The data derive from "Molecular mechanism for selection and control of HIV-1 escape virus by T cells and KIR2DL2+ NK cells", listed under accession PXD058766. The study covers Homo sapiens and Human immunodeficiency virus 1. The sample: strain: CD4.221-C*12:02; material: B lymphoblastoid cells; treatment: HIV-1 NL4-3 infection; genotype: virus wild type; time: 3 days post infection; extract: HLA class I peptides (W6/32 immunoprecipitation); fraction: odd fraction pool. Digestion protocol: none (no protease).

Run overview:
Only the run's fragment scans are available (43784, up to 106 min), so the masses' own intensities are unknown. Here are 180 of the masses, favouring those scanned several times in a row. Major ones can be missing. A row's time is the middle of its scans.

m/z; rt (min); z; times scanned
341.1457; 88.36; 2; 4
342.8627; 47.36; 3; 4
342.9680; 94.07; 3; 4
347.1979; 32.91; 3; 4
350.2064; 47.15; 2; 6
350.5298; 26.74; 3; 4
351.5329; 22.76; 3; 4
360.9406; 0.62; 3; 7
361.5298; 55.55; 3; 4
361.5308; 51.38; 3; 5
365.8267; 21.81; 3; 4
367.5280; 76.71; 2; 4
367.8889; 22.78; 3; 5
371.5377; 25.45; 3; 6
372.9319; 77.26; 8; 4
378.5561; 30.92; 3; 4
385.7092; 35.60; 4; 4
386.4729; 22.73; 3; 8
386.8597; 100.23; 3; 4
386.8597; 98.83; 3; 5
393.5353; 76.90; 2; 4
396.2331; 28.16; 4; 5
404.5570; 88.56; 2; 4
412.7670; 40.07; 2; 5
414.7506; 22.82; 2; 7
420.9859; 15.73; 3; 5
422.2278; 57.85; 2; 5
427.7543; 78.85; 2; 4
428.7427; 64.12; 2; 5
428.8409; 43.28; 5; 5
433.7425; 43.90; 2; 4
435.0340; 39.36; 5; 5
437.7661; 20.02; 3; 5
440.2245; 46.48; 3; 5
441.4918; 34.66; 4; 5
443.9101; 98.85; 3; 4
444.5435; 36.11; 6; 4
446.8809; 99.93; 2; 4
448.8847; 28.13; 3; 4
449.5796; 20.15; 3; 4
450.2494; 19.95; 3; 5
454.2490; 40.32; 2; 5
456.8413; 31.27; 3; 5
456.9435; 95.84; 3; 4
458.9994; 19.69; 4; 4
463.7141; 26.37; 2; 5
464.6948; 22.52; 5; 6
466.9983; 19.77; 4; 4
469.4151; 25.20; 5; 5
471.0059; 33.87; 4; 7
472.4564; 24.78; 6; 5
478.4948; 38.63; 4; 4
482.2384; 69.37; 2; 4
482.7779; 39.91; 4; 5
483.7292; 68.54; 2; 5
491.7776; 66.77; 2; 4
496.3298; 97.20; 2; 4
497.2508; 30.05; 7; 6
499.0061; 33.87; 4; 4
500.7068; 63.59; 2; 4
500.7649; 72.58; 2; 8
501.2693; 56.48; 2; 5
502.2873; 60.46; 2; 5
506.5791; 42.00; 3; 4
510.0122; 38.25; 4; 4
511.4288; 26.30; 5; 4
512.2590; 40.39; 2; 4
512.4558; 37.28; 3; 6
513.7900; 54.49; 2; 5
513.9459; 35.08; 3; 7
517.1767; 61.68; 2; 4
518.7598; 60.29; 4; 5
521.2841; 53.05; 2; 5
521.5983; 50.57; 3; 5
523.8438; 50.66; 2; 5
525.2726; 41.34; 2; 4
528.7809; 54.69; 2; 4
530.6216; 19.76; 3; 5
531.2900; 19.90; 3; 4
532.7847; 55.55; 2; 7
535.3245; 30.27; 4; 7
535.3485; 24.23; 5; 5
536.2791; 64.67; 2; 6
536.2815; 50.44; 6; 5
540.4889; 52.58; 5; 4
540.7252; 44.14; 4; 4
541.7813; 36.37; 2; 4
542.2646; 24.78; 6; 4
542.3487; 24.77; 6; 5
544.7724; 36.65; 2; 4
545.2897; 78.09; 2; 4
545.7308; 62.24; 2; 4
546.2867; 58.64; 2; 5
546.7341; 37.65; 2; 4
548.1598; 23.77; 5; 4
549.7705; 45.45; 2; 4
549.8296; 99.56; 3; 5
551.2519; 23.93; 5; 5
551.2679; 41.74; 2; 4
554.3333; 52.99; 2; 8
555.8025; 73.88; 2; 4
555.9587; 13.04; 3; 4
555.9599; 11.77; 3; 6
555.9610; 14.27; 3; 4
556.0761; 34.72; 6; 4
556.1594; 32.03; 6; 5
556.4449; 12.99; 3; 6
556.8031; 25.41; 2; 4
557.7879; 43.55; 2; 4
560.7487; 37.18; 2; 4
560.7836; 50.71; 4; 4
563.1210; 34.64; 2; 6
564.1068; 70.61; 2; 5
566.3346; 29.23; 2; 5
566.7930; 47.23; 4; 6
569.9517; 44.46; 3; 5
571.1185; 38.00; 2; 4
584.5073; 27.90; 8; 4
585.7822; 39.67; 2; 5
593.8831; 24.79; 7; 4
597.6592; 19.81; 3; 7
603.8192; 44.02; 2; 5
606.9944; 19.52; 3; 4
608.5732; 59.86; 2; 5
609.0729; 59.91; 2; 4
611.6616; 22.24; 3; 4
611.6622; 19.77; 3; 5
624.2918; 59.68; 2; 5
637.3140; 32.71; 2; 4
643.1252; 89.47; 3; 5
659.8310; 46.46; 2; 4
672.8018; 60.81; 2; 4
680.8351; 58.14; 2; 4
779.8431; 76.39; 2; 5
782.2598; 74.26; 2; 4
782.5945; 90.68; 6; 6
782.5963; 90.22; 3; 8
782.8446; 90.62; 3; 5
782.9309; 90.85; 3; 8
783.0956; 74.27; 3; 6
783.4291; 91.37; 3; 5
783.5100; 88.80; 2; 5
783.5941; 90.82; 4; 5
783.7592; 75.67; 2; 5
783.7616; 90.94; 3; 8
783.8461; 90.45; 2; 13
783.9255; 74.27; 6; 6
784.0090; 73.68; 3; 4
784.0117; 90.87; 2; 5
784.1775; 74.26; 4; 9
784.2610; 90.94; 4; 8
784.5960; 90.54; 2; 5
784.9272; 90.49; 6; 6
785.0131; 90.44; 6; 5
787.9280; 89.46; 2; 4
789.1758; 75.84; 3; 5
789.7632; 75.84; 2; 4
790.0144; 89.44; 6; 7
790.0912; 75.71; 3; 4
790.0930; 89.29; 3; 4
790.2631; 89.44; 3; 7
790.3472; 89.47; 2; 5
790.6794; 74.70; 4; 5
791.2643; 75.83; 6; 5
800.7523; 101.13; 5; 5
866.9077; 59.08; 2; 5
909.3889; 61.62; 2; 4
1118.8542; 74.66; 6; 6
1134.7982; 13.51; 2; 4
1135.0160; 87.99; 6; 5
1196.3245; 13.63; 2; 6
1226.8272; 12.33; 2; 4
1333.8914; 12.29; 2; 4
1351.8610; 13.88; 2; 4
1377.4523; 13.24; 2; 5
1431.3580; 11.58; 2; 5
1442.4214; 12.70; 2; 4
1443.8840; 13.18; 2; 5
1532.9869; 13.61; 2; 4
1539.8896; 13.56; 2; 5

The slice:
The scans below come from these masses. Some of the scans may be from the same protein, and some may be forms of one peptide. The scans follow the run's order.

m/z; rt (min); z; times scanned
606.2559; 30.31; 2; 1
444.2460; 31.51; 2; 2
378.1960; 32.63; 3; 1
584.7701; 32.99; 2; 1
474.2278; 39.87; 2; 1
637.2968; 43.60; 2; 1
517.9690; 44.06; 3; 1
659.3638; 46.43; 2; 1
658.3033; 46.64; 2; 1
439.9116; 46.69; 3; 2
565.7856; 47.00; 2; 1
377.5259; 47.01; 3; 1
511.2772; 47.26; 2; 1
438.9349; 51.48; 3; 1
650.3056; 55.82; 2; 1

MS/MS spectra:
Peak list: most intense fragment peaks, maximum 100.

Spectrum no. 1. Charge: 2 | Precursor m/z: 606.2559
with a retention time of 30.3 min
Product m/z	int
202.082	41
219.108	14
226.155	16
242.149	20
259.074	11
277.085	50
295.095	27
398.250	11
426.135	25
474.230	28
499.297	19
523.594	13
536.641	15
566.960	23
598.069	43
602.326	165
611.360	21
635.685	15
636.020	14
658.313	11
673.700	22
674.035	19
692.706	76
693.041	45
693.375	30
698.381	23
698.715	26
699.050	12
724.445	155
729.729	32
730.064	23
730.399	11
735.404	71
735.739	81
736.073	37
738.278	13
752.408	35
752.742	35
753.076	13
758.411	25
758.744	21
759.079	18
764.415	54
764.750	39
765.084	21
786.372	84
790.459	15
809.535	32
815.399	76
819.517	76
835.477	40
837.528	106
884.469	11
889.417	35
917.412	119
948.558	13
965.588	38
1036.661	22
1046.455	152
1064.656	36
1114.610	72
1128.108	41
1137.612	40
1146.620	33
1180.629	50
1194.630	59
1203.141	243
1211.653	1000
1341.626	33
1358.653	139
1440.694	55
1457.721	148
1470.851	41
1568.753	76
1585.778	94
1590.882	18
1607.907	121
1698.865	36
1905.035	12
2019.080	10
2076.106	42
Peaks accounted for:
mz,ion
295.095,y2 +EM[+15.9949]
426.135,y3 +M
738.278,y6 +PSQ
474.230,b4
658.313,b6 +PS
786.372,b7 +Q
917.412,b8 +M
1046.455,b9 +E
277.085,y2-H2O
889.417,a8
Potential peptides:
1) TSREPSQMEM[+15.9949] (0.90)
Source protein: Protein PRRC2B (PRRC2B, Q5JSZ5)

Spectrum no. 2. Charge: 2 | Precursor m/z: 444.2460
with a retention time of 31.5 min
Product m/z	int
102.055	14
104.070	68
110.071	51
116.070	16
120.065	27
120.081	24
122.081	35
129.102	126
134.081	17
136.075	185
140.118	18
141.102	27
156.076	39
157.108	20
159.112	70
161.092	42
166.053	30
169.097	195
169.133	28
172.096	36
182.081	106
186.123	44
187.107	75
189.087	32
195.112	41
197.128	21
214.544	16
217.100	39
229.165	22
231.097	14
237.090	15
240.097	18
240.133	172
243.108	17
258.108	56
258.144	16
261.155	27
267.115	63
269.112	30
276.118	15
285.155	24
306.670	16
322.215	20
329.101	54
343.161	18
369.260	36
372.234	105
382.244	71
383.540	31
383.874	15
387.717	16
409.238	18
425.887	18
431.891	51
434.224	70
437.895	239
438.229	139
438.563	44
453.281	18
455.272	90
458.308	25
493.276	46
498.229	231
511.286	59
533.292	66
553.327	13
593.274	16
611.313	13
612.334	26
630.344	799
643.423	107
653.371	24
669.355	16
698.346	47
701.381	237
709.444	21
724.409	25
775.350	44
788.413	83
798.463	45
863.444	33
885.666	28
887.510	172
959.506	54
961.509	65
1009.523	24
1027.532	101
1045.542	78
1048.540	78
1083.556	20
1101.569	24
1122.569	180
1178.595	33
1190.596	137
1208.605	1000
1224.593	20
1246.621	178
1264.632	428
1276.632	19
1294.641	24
Peaks accounted for:
mz,ion
120.065,y1 +T
434.224,y4 +GKE
533.292,y5 +V
630.344,y6 +P
701.381,y7 +A
788.413,y8 +S
187.107,b2 +VS
258.144,b3 +A
511.286,b6 +PVG
102.055,y1-H2O
231.097,y2-H2O
612.334,y6-H2O
306.670,y6-H2O++
169.097,b2-H2O
240.133,b3-H2O
493.276,b6-H2O
159.112,a2
382.244,PVGK internal
Potential peptides:
1) VSAPVGKET (0.99)
Source protein: Origin recognition complex subunit 2 (ORC2, Q13416)

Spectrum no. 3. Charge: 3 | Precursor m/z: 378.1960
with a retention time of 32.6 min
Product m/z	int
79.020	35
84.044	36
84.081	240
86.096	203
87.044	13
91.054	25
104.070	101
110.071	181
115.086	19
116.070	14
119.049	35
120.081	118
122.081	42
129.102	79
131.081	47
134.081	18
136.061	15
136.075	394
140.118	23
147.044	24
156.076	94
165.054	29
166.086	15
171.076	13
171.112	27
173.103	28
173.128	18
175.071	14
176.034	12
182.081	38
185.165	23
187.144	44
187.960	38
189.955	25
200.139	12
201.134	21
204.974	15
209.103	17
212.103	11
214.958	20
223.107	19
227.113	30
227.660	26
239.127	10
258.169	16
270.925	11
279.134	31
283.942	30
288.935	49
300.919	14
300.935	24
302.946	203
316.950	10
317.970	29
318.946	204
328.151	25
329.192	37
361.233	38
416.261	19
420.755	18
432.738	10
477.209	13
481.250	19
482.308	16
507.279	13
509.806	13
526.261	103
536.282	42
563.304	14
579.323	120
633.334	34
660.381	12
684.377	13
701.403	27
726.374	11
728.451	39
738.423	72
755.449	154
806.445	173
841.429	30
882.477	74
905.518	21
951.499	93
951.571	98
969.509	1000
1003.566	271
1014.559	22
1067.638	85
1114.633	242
Peaks accounted for:
mz,ion
182.081,y1 +Y
526.261,y4 +TRS
726.374,y6 +SL
882.477,y7 +R
969.509,y8 +S
432.738,b7++
951.499,b8 +S
477.209,b4-NH3
223.107,a2
86.096,L/I immonium
136.075,Y immonium
Potential peptides:
1) YSRSLTRSY (0.99)
Source protein: Endonuclease G, mitochondrial (ENDOG, Q14249)

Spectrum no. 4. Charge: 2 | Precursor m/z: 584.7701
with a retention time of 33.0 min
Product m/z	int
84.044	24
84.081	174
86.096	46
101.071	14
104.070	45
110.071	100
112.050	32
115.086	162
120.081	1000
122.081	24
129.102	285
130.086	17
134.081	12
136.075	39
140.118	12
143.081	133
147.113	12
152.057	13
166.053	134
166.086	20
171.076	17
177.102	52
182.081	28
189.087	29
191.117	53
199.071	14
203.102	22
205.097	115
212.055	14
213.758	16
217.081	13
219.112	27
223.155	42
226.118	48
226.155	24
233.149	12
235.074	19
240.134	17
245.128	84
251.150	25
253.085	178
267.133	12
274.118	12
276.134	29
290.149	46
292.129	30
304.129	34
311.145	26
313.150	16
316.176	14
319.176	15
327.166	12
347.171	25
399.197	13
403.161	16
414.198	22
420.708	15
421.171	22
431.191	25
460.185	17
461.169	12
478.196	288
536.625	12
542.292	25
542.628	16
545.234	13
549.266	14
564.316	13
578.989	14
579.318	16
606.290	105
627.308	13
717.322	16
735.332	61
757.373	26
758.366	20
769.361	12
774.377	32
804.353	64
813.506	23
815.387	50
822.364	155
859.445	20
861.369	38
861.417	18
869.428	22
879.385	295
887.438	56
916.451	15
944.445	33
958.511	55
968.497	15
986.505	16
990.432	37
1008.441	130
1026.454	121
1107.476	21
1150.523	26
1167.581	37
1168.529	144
Peaks accounted for:
mz,ion
166.053,y1 +M[+15.9949]
253.085,y2 +S
478.196,y4 +PQ
606.290,y5 +K
735.332,y6 +E
822.364,y7 +S
879.385,y8 +G
1026.454,y9 +F
143.081,b2 +AA
290.149,b3 +F
347.171,b4 +G
916.451,b9
189.087,y2-CH4SO
235.074,y2-H2O
414.198,y4-CH4SO
460.185,y4-H2O
461.169,y4-NH3
542.292,y5-CH4SO
717.322,y6-H2O
758.366,y7-CH4SO
804.353,y7-H2O
815.387,y8-CH4SO
861.369,y8-H2O
431.191,y8-H2O++
1008.441,y9-H2O
545.234,b6-H2O
115.086,a2
319.176,a4
1168.529,prec
177.102,FG-CO internal
191.117,AF-CO internal
199.071,SE-H2O internal
205.097,FG internal
217.081,SE internal
219.112,AF internal
226.118,PQ internal
226.155,KP internal
274.118,FGS-H2O internal
276.134,AFG internal
292.129,FGS internal
313.150,PQS internal
421.171,FGSE internal
84.044,E-H2O immonium
84.081,K-NH3 immonium
101.071,Q immonium
120.081,F immonium
Potential peptides:
1) AAFGSEKPQSM[+15.9949] (0.99)
Source protein: PALM2-AKAP2 fusion protein (PALM2AKAP2, Q9Y2D5)

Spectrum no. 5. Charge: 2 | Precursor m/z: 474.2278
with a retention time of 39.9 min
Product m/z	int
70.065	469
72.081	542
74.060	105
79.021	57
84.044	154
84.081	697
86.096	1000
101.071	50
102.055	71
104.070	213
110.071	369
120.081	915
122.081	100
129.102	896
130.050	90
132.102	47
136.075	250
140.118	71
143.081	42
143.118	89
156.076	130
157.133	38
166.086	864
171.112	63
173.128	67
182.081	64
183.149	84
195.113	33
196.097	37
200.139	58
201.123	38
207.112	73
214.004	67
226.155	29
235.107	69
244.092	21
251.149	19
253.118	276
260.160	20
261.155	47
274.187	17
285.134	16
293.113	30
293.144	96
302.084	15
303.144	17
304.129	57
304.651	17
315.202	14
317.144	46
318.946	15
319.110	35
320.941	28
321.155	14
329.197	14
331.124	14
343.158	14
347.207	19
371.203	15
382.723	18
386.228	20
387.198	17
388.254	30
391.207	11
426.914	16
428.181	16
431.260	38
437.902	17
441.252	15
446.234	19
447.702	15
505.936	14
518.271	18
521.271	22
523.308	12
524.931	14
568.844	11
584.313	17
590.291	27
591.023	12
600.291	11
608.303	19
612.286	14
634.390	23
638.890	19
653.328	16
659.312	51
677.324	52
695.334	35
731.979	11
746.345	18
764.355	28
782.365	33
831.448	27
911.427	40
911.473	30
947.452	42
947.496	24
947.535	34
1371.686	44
Peaks accounted for:
mz,ion
166.086,y1 +F
253.118,y2 +S
200.139,b2 +KA
347.207,b3 +F
521.271,b5 +SS
608.303,b6 +S
304.651,b6++
695.334,b7 +S
782.365,b8 +S
235.107,y2-H2O
329.197,b3-H2O
590.291,b6-H2O
677.324,b7-H2O
764.355,b8-H2O
84.081,K-NH3 immonium
120.081,F immonium
Potential peptides:
1) KAFSSSSSF (0.99)
Source protein: Zinc finger protein 266 (ZNF266, Q14584)

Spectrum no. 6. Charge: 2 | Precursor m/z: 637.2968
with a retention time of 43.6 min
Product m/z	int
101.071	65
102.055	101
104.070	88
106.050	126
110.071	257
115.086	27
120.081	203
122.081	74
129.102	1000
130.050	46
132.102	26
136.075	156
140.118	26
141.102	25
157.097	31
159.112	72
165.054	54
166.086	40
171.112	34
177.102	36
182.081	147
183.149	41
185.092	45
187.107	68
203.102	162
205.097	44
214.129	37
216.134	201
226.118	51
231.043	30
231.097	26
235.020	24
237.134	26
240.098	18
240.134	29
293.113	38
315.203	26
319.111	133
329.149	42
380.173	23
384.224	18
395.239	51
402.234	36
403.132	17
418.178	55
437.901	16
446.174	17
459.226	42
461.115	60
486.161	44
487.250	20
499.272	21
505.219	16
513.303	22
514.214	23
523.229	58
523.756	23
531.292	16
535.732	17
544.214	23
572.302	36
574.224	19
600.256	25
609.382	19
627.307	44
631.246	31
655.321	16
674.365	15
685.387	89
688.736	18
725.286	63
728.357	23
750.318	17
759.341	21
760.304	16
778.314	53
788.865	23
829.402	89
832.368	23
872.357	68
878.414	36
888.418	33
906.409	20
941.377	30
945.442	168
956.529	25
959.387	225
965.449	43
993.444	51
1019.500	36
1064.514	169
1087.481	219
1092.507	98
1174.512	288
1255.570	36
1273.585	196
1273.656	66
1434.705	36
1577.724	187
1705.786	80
Peaks accounted for:
mz,ion
182.081,y1 +Y
329.149,y2 +F
523.229,y4 +HG
725.286,y6 +SD
872.357,y7 +F
959.387,y8 +S
1087.481,y9 +K
1174.512,y10 +S
187.107,b2 +VS
315.203,b3 +K
402.234,b4 +S
888.418,b8
945.442,b9 +G
1092.507,b10 +F
505.219,y4-H2O
941.377,y8-H2O
535.732,y9-NH3++
384.224,b4-H2O
531.292,b5-H2O
159.112,a2
1064.514,a10
1273.585,prec
110.071,H immonium
120.081,F immonium
136.075,Y immonium
Potential peptides:
1) VSKSFSDHGFY (0.99)
Source protein: PALM2-AKAP2 fusion protein (PALM2AKAP2, Q9Y2D5)

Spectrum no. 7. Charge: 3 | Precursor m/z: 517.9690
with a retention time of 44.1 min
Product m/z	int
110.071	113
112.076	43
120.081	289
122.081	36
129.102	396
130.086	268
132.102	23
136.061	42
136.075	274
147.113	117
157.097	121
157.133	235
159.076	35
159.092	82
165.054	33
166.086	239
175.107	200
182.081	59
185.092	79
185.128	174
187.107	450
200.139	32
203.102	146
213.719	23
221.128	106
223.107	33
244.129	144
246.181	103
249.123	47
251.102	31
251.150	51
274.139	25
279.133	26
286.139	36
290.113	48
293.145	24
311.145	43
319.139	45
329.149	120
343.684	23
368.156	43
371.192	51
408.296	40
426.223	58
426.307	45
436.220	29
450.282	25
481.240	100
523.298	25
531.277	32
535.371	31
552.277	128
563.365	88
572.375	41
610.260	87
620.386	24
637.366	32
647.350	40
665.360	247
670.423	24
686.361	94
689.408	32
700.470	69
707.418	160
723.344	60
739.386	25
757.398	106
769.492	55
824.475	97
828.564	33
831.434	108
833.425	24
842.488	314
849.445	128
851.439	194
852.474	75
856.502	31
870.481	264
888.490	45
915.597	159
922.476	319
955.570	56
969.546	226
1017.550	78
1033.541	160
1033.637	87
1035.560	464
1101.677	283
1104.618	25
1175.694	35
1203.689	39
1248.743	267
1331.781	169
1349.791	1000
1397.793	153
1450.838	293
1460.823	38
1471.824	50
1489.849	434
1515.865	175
Peaks accounted for:
mz,ion
147.113,y1 +K
246.181,y2 +V
572.375,y5 +NLV
700.470,y6 +K
828.564,y7 +K
915.597,y8 +S
1101.677,y9 +W
1248.743,y10 +F
1349.791,y11 +T
1450.838,y12 +T
203.102,b2 +TT
129.102,y1-H2O
130.086,y1-NH3
1331.781,y11-H2O
185.092,b2-H2O
286.139,b3-H2O
175.107,a2
120.081,F immonium
159.092,W immonium
Potential peptides:
1) TTTFWSKKNLVVK (0.99)
Source protein: Sodium/myo-inositol cotransporter (SLC5A3, P53794)
Probable second peptide in the scan: LAKLHGSYF, 2+, precursor 518.29. Ions: y1 166.086, b2 185.128, y2 329.149, b4 426.307, b5 563.365, y5 610.260, b6 620.386, b7 707.418, y6 723.344, y7 851.439, b8 870.481, y8 922.476

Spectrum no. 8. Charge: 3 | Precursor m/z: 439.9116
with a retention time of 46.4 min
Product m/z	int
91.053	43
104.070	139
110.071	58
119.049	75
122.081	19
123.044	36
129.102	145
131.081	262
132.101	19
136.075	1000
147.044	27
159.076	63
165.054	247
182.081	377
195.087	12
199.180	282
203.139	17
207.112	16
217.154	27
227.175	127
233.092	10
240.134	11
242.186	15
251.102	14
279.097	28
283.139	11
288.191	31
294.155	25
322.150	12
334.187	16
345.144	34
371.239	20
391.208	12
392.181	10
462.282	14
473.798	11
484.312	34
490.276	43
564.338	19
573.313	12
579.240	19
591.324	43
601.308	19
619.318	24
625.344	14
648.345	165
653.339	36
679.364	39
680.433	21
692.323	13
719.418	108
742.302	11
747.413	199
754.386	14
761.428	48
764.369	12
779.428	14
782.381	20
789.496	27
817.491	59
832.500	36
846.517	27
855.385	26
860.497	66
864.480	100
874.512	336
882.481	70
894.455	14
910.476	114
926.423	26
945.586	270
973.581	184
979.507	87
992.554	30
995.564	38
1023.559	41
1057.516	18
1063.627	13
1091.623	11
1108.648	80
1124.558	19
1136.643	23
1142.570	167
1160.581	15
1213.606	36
Peaks accounted for:
mz,ion
182.081,y1 +Y
345.144,y2 +Y
227.175,b2 +IL
484.312,b4 +KE
680.433,b6 +PV
817.491,b7 +H
874.512,b8 +G
973.581,b9 +V
1136.643,b10 +Y
564.338,b5-NH3
199.180,a2
789.496,a7
846.517,a8
945.586,a9
1108.648,a10
195.087,HG internal
242.186,LK internal
294.155,VHG internal
334.187,PVH internal
391.208,PVHG internal
490.276,PVHGV internal
653.339,PVHGVY internal
110.071,H immonium
136.075,Y immonium
Potential peptides:
1) ILKEPVHGVYY (0.99)
Source protein: Protease and reverse transcriptase (pol, V6BSL7, HIV-1 M:C)

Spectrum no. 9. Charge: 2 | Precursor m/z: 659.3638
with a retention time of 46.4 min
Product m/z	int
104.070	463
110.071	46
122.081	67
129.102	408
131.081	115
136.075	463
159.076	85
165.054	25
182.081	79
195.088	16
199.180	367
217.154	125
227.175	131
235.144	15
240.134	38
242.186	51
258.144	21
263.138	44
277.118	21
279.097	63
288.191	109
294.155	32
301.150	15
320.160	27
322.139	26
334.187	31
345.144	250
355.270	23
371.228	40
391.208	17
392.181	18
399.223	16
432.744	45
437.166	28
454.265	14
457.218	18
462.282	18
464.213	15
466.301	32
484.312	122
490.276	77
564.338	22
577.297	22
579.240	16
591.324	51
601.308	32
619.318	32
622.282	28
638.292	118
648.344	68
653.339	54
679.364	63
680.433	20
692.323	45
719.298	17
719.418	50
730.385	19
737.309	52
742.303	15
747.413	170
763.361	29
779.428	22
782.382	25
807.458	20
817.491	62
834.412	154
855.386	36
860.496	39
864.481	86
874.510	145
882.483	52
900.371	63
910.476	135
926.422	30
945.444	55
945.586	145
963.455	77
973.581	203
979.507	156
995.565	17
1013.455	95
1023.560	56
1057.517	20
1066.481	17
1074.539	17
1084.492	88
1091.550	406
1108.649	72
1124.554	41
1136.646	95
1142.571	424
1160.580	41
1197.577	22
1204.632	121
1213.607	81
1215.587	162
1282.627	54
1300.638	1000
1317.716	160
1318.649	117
The same neutral mass as scan 8, at another charge and at about the same time. The peaks in common include that scan's b4, b6, b7, b8, b9, b10, y1 and y2.
Peaks accounted for:
mz,ion
182.081,y1 +Y
345.144,y2 +Y
638.292,y5 +HGV
834.412,y7 +PV
963.455,y8 +E
1091.550,y9 +K
1204.632,y10 +L
227.175,b2 +IL
355.270,b3 +K
484.312,b4 +E
680.433,b6 +PV
817.491,b7 +H
874.510,b8 +G
973.581,b9 +V
1136.646,b10 +Y
945.444,y8-H2O
466.301,b4-H2O
564.338,b5-NH3
199.180,a2
945.586,a9
1108.649,a10
1317.716,prec
294.155,VHG internal
320.160,GVY internal
334.187,PVH internal
371.228,LKE internal
391.208,PVHG internal
454.265,KEPV internal
457.218,HGVY internal
490.276,PVHGV internal
653.339,PVHGVY internal
110.071,H immonium
136.075,Y immonium
Potential peptides:
1) ILKEPVHGVYY (0.99)
Source protein: Protease and reverse transcriptase (pol, V6BSL7, HIV-1 M:C)

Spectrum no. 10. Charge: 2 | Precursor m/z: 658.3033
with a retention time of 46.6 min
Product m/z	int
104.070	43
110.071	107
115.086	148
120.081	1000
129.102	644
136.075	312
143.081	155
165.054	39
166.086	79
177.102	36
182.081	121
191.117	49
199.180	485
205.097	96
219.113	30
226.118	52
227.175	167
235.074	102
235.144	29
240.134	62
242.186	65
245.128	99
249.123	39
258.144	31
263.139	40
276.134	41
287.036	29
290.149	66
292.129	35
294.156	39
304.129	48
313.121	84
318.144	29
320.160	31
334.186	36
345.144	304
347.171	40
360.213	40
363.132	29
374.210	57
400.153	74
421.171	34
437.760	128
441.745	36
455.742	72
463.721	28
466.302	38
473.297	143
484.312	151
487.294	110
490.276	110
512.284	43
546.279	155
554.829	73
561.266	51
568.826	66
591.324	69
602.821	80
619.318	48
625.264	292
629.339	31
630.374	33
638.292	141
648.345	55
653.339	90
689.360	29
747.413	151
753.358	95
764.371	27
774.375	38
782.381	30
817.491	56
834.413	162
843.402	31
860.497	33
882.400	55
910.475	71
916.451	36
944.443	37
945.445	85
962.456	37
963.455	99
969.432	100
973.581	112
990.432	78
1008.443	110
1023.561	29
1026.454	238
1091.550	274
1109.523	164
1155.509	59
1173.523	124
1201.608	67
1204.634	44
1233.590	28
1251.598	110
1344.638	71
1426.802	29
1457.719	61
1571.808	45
Relative to scan 4, this peptide measures about 147.07 Da heavier. The peaks in common include scan 4's b2, b3, b4 and b9. Shifted by that mass: that scan's y1 to 313.121 (y2 here), y2 to 400.153 (y3 here), y4 to 625.264 (y5 here), y5 to 753.358 (y6 here), y6 to 882.400 (y7 here).
Peaks accounted for:
mz,ion
166.086,y1 +F
313.121,y2 +M[+15.9949]
400.153,y3 +S
625.264,y5 +PQ
753.358,y6 +K
882.400,y7 +E
969.432,y8 +S
1026.454,y9 +G
1173.523,y10 +F
143.081,b2 +AA
290.149,b3 +F
347.171,b4 +G
916.451,b9
249.123,y2-CH4SO
561.266,y5-CH4SO
689.360,y6-CH4SO
962.456,y9-CH4SO
1008.443,y9-H2O
1109.523,y10-CH4SO
1155.509,y10-H2O
115.086,a2
276.134,AFG internal
292.129,FGS internal
363.132,QSM[+15.9949] internal
421.171,FGSE internal
120.081,F immonium
Potential peptides:
1) AAFGSEKPQSM[+15.9949]F (0.99)
Source protein: PALM2-AKAP2 fusion protein (PALM2AKAP2, Q9Y2D5)

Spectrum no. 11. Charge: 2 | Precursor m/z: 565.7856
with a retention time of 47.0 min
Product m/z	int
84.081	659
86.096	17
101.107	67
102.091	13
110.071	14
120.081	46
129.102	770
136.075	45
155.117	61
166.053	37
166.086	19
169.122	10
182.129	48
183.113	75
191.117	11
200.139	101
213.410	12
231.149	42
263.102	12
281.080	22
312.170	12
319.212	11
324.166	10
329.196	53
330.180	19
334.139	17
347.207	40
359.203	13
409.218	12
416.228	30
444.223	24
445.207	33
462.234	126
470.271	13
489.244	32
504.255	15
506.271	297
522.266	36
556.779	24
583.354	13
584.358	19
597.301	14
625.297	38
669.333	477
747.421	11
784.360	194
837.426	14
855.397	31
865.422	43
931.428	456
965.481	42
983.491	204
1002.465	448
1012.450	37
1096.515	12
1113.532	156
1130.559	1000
Peaks accounted for:
mz,ion
166.086,y1 +F
409.218,y3 +SR
506.271,y4 +P
669.333,y5 +Y
784.360,y6 +D
931.428,y7 +F
1002.465,y8 +A
200.139,b2 +KA
347.207,b3 +F
462.234,b4 +D
625.297,b5 +Y
965.481,b8 +PSR
489.244,y4-NH3
182.129,b2-H2O
183.113,b2-NH3
329.196,b3-H2O
330.180,b3-NH3
444.223,b4-H2O
445.207,b4-NH3
101.107,a1
319.212,a3
597.301,a5
556.779,prec-H2O++
1130.559,prec
263.102,FD internal
334.139,AFD internal
504.255,YPSR internal
84.081,K-NH3 immonium
120.081,F immonium
136.075,Y immonium
Potential peptides:
1) KAFDYPSRF (0.99)
Source protein: Zinc finger protein 136 (ZNF136, P52737)

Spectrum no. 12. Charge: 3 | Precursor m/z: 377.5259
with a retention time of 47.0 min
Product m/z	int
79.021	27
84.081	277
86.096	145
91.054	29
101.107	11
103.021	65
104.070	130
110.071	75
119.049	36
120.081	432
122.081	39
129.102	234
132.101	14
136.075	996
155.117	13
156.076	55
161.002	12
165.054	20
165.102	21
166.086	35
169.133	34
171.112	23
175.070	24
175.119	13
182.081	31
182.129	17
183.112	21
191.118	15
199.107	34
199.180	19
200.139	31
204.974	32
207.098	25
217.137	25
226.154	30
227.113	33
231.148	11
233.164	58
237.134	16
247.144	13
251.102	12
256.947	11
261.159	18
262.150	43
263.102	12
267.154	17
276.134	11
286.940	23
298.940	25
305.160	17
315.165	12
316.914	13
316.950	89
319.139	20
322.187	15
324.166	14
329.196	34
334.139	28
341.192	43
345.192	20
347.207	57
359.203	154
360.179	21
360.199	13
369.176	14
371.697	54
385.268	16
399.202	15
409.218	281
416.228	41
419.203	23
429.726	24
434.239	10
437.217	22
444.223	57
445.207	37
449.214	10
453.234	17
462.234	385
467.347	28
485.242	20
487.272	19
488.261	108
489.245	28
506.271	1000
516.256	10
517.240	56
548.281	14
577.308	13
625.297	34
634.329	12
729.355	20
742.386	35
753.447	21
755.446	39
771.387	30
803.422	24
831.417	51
Same neutral mass as scan 11, at another charge and at about the same time. Shared peaks include scan 11's b2, b3, b4, b5, y1, y3 and y4.
Peaks accounted for:
mz,ion
166.086,y1 +F
322.187,y2 +R
409.218,y3 +S
506.271,y4 +P
200.139,b2 +KA
347.207,b3 +F
462.234,b4 +D
625.297,b5 +Y
305.160,y2-NH3
488.261,y4-H2O
489.245,y4-NH3
182.129,b2-H2O
183.112,b2-NH3
329.196,b3-H2O
165.102,b3-H2O++
444.223,b4-H2O
445.207,b4-NH3
101.107,a1
434.239,a4
263.102,FD internal
334.139,AFD internal
341.192,PSR internal
84.081,K-NH3 immonium
120.081,F immonium
136.075,Y immonium
Potential peptides:
1) KAFDYPSRF (0.99)
Source protein: Zinc finger protein 136 (ZNF136, P52737)

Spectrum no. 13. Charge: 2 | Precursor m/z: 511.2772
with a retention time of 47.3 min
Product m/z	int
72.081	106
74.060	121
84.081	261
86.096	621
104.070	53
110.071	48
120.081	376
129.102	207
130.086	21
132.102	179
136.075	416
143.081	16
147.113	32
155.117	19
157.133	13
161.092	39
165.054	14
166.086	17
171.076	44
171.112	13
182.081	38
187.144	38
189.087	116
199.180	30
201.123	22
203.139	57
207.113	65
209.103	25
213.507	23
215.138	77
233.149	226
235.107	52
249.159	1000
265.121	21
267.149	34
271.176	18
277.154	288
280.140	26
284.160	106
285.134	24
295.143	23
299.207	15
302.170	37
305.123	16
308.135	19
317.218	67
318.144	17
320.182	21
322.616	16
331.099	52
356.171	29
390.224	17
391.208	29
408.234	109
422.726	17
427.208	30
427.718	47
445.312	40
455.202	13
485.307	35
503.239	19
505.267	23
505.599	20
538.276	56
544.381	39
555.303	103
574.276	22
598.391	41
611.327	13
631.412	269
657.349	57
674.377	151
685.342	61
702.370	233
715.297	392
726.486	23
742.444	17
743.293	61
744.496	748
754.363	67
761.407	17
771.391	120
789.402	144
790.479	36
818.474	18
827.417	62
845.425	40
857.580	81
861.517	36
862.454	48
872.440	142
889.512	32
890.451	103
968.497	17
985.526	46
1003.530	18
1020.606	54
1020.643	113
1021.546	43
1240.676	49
Peaks accounted for:
mz,ion
132.102,y1 +L
233.149,y2 +T
320.182,y3 +S
271.176,b3 +KAA
408.234,b4 +H
555.303,b5 +F
702.370,b6 +F
789.402,b7 +S
890.451,b8 +T
215.138,y2-H2O
302.170,y3-H2O
390.224,b4-H2O
391.208,b4-NH3
538.276,b5-NH3
685.342,b6-NH3
771.391,b7-H2O
872.440,b8-H2O
674.377,a6
761.407,a7
862.454,a8
1021.546,prec
280.140,AAH internal
356.171,AHF internal
427.208,AAHF internal
503.239,AHFF internal
74.060,T immonium
84.081,K-NH3 immonium
86.096,L/I immonium
110.071,H immonium
120.081,F immonium
Potential peptides:
1) KAAHFFSTL (0.99)
Source protein: Acylglycerol kinase, mitochondrial (AGK, Q53H12)
Probable second peptide in the scan: YIISVKGIK, 2+, precursor 510.83. Ions: y1 147.113, b2 277.154, y3 317.218, y4 445.312, y5 544.381, y6 631.412, y7 744.496, y8 857.580

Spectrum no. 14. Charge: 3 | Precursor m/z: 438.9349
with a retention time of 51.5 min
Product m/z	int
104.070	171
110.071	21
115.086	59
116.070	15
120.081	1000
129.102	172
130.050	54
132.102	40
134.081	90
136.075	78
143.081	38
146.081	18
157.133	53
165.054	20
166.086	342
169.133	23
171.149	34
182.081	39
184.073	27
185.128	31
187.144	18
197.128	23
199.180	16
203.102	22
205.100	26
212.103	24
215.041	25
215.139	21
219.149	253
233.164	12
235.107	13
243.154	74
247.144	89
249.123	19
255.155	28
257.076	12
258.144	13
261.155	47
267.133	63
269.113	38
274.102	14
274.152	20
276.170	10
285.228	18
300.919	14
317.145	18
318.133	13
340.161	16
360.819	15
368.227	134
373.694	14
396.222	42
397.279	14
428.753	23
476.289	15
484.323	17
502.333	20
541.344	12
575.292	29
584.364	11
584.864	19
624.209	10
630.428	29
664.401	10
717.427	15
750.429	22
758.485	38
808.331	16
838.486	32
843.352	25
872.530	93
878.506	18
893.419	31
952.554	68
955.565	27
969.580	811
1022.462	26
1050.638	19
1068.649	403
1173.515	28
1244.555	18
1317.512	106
Peaks accounted for:
mz,ion
132.102,y1 +L
502.333,y4 +RLT
630.428,y5 +K
758.485,y6 +Q
872.530,y7 +N
1068.649,y9 +VP
584.364,y10++ +V
247.144,b2 +FV
215.139,y2-H2O
484.323,y4-H2O
243.154,y4-NH3++
1050.638,y9-H2O
219.149,a2
169.133,VP-CO internal
197.128,VP internal
212.103,PN internal
340.161,PNQ internal
120.081,F immonium
Potential peptides:
1) FVVPNQKRLTL (0.99)
Source protein: Long-chain-fatty-acid--CoA ligase 4 (ACSL4, O60488)

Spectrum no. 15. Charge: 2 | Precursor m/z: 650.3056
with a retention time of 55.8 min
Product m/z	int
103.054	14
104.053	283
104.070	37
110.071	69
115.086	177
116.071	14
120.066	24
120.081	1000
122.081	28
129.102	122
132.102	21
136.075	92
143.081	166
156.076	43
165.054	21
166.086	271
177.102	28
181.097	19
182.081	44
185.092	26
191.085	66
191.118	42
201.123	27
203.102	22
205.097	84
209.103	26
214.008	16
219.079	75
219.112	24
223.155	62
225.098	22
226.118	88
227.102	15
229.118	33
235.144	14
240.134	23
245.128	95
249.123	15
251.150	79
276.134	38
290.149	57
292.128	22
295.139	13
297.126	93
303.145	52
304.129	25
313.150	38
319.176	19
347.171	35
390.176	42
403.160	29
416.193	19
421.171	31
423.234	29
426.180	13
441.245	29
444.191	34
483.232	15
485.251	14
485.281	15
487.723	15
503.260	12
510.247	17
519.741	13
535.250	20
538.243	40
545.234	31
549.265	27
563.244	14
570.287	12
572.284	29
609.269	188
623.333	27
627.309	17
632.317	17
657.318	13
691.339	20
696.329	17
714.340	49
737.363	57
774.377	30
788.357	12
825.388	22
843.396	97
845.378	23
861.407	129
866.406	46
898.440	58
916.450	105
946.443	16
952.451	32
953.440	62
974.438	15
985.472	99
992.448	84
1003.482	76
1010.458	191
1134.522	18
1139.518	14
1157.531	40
Relative to scan 10, the neutral mass is about 16.00 Da lighter. The peaks in common include that scan's b2, b3, b4, b9 and y1. Moved by the same mass: scan 10's y2 to 297.126, y5 to 609.269, y6 to 737.363, y7 to 866.406, y8 to 953.440.
Peaks accounted for:
mz,ion
166.086,y1 +F
297.126,y2 +M
609.269,y5 +PQS
737.363,y6 +K
866.406,y7 +E
953.440,y8 +S
1010.458,y9 +G
1157.531,y10 +F
143.081,b2 +AA
290.149,b3 +F
347.171,b4 +G
563.244,b6 +SE
691.339,b7 +K
916.450,b9 +PQ
1003.482,b10 +S
1134.522,b11 +M
992.448,y9-H2O
1139.518,y10-H2O
416.193,b5-H2O
545.234,b6-H2O
898.440,b9-H2O
985.472,b10-H2O
115.086,a2
319.176,a4
535.250,a6
177.102,FG-CO internal
191.085,SM-CO internal
191.118,AF-CO internal
205.097,FG internal
219.079,SM internal
219.112,AF internal
226.118,PQ internal
276.134,AFG internal
292.128,FGS internal
295.139,PQS-H2O internal
313.150,PQS internal
421.171,FGSE internal
441.245,KPQS internal
444.191,PQSM internal
104.053,M immonium
120.081,F immonium
Potential peptides:
1) AAFGSEKPQSMF (0.99)
Source protein: PALM2-AKAP2 fusion protein (PALM2AKAP2, Q9Y2D5)

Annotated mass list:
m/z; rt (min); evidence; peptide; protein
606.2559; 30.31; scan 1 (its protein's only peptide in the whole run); TSREPSQMEM[+15.9949]; PRRC2B (rests on one peptide)
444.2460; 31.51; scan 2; VSAPVGKET; ORC2
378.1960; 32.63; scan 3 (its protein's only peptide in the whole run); YSRSLTRSY; ENDOG (rests on one peptide)
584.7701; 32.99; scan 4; AAFGSEKPQSM[+15.9949]; PALM2AKAP2
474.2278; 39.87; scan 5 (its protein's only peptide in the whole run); KAFSSSSSF; ZNF266 (rests on one peptide)
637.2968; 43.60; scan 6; VSKSFSDHGFY; PALM2AKAP2
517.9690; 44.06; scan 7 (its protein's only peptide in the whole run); TTTFWSKKNLVVK; SLC5A3 (rests on one peptide)
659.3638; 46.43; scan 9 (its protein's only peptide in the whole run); ILKEPVHGVYY; pol (rests on one peptide)
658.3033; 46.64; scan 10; AAFGSEKPQSM[+15.9949]F; PALM2AKAP2
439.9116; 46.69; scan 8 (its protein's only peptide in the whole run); ILKEPVHGVYY; pol (rests on one peptide)
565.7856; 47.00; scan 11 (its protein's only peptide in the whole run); KAFDYPSRF; ZNF136 (rests on one peptide)
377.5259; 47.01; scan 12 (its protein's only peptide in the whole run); KAFDYPSRF; ZNF136 (rests on one peptide)
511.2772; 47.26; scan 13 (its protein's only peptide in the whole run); KAAHFFSTL; AGK (rests on one peptide)
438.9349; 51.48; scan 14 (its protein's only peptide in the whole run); FVVPNQKRLTL; ACSL4 (rests on one peptide)
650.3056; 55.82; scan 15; AAFGSEKPQSMF; PALM2AKAP2

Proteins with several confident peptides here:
- Scans 4, 6, 10 and 15: 3 peptides of PALM2-AKAP2 fusion protein (PALM2AKAP2, Q9Y2D5). These scans cover residues 771-781 and 844-855 of its 1103 residues.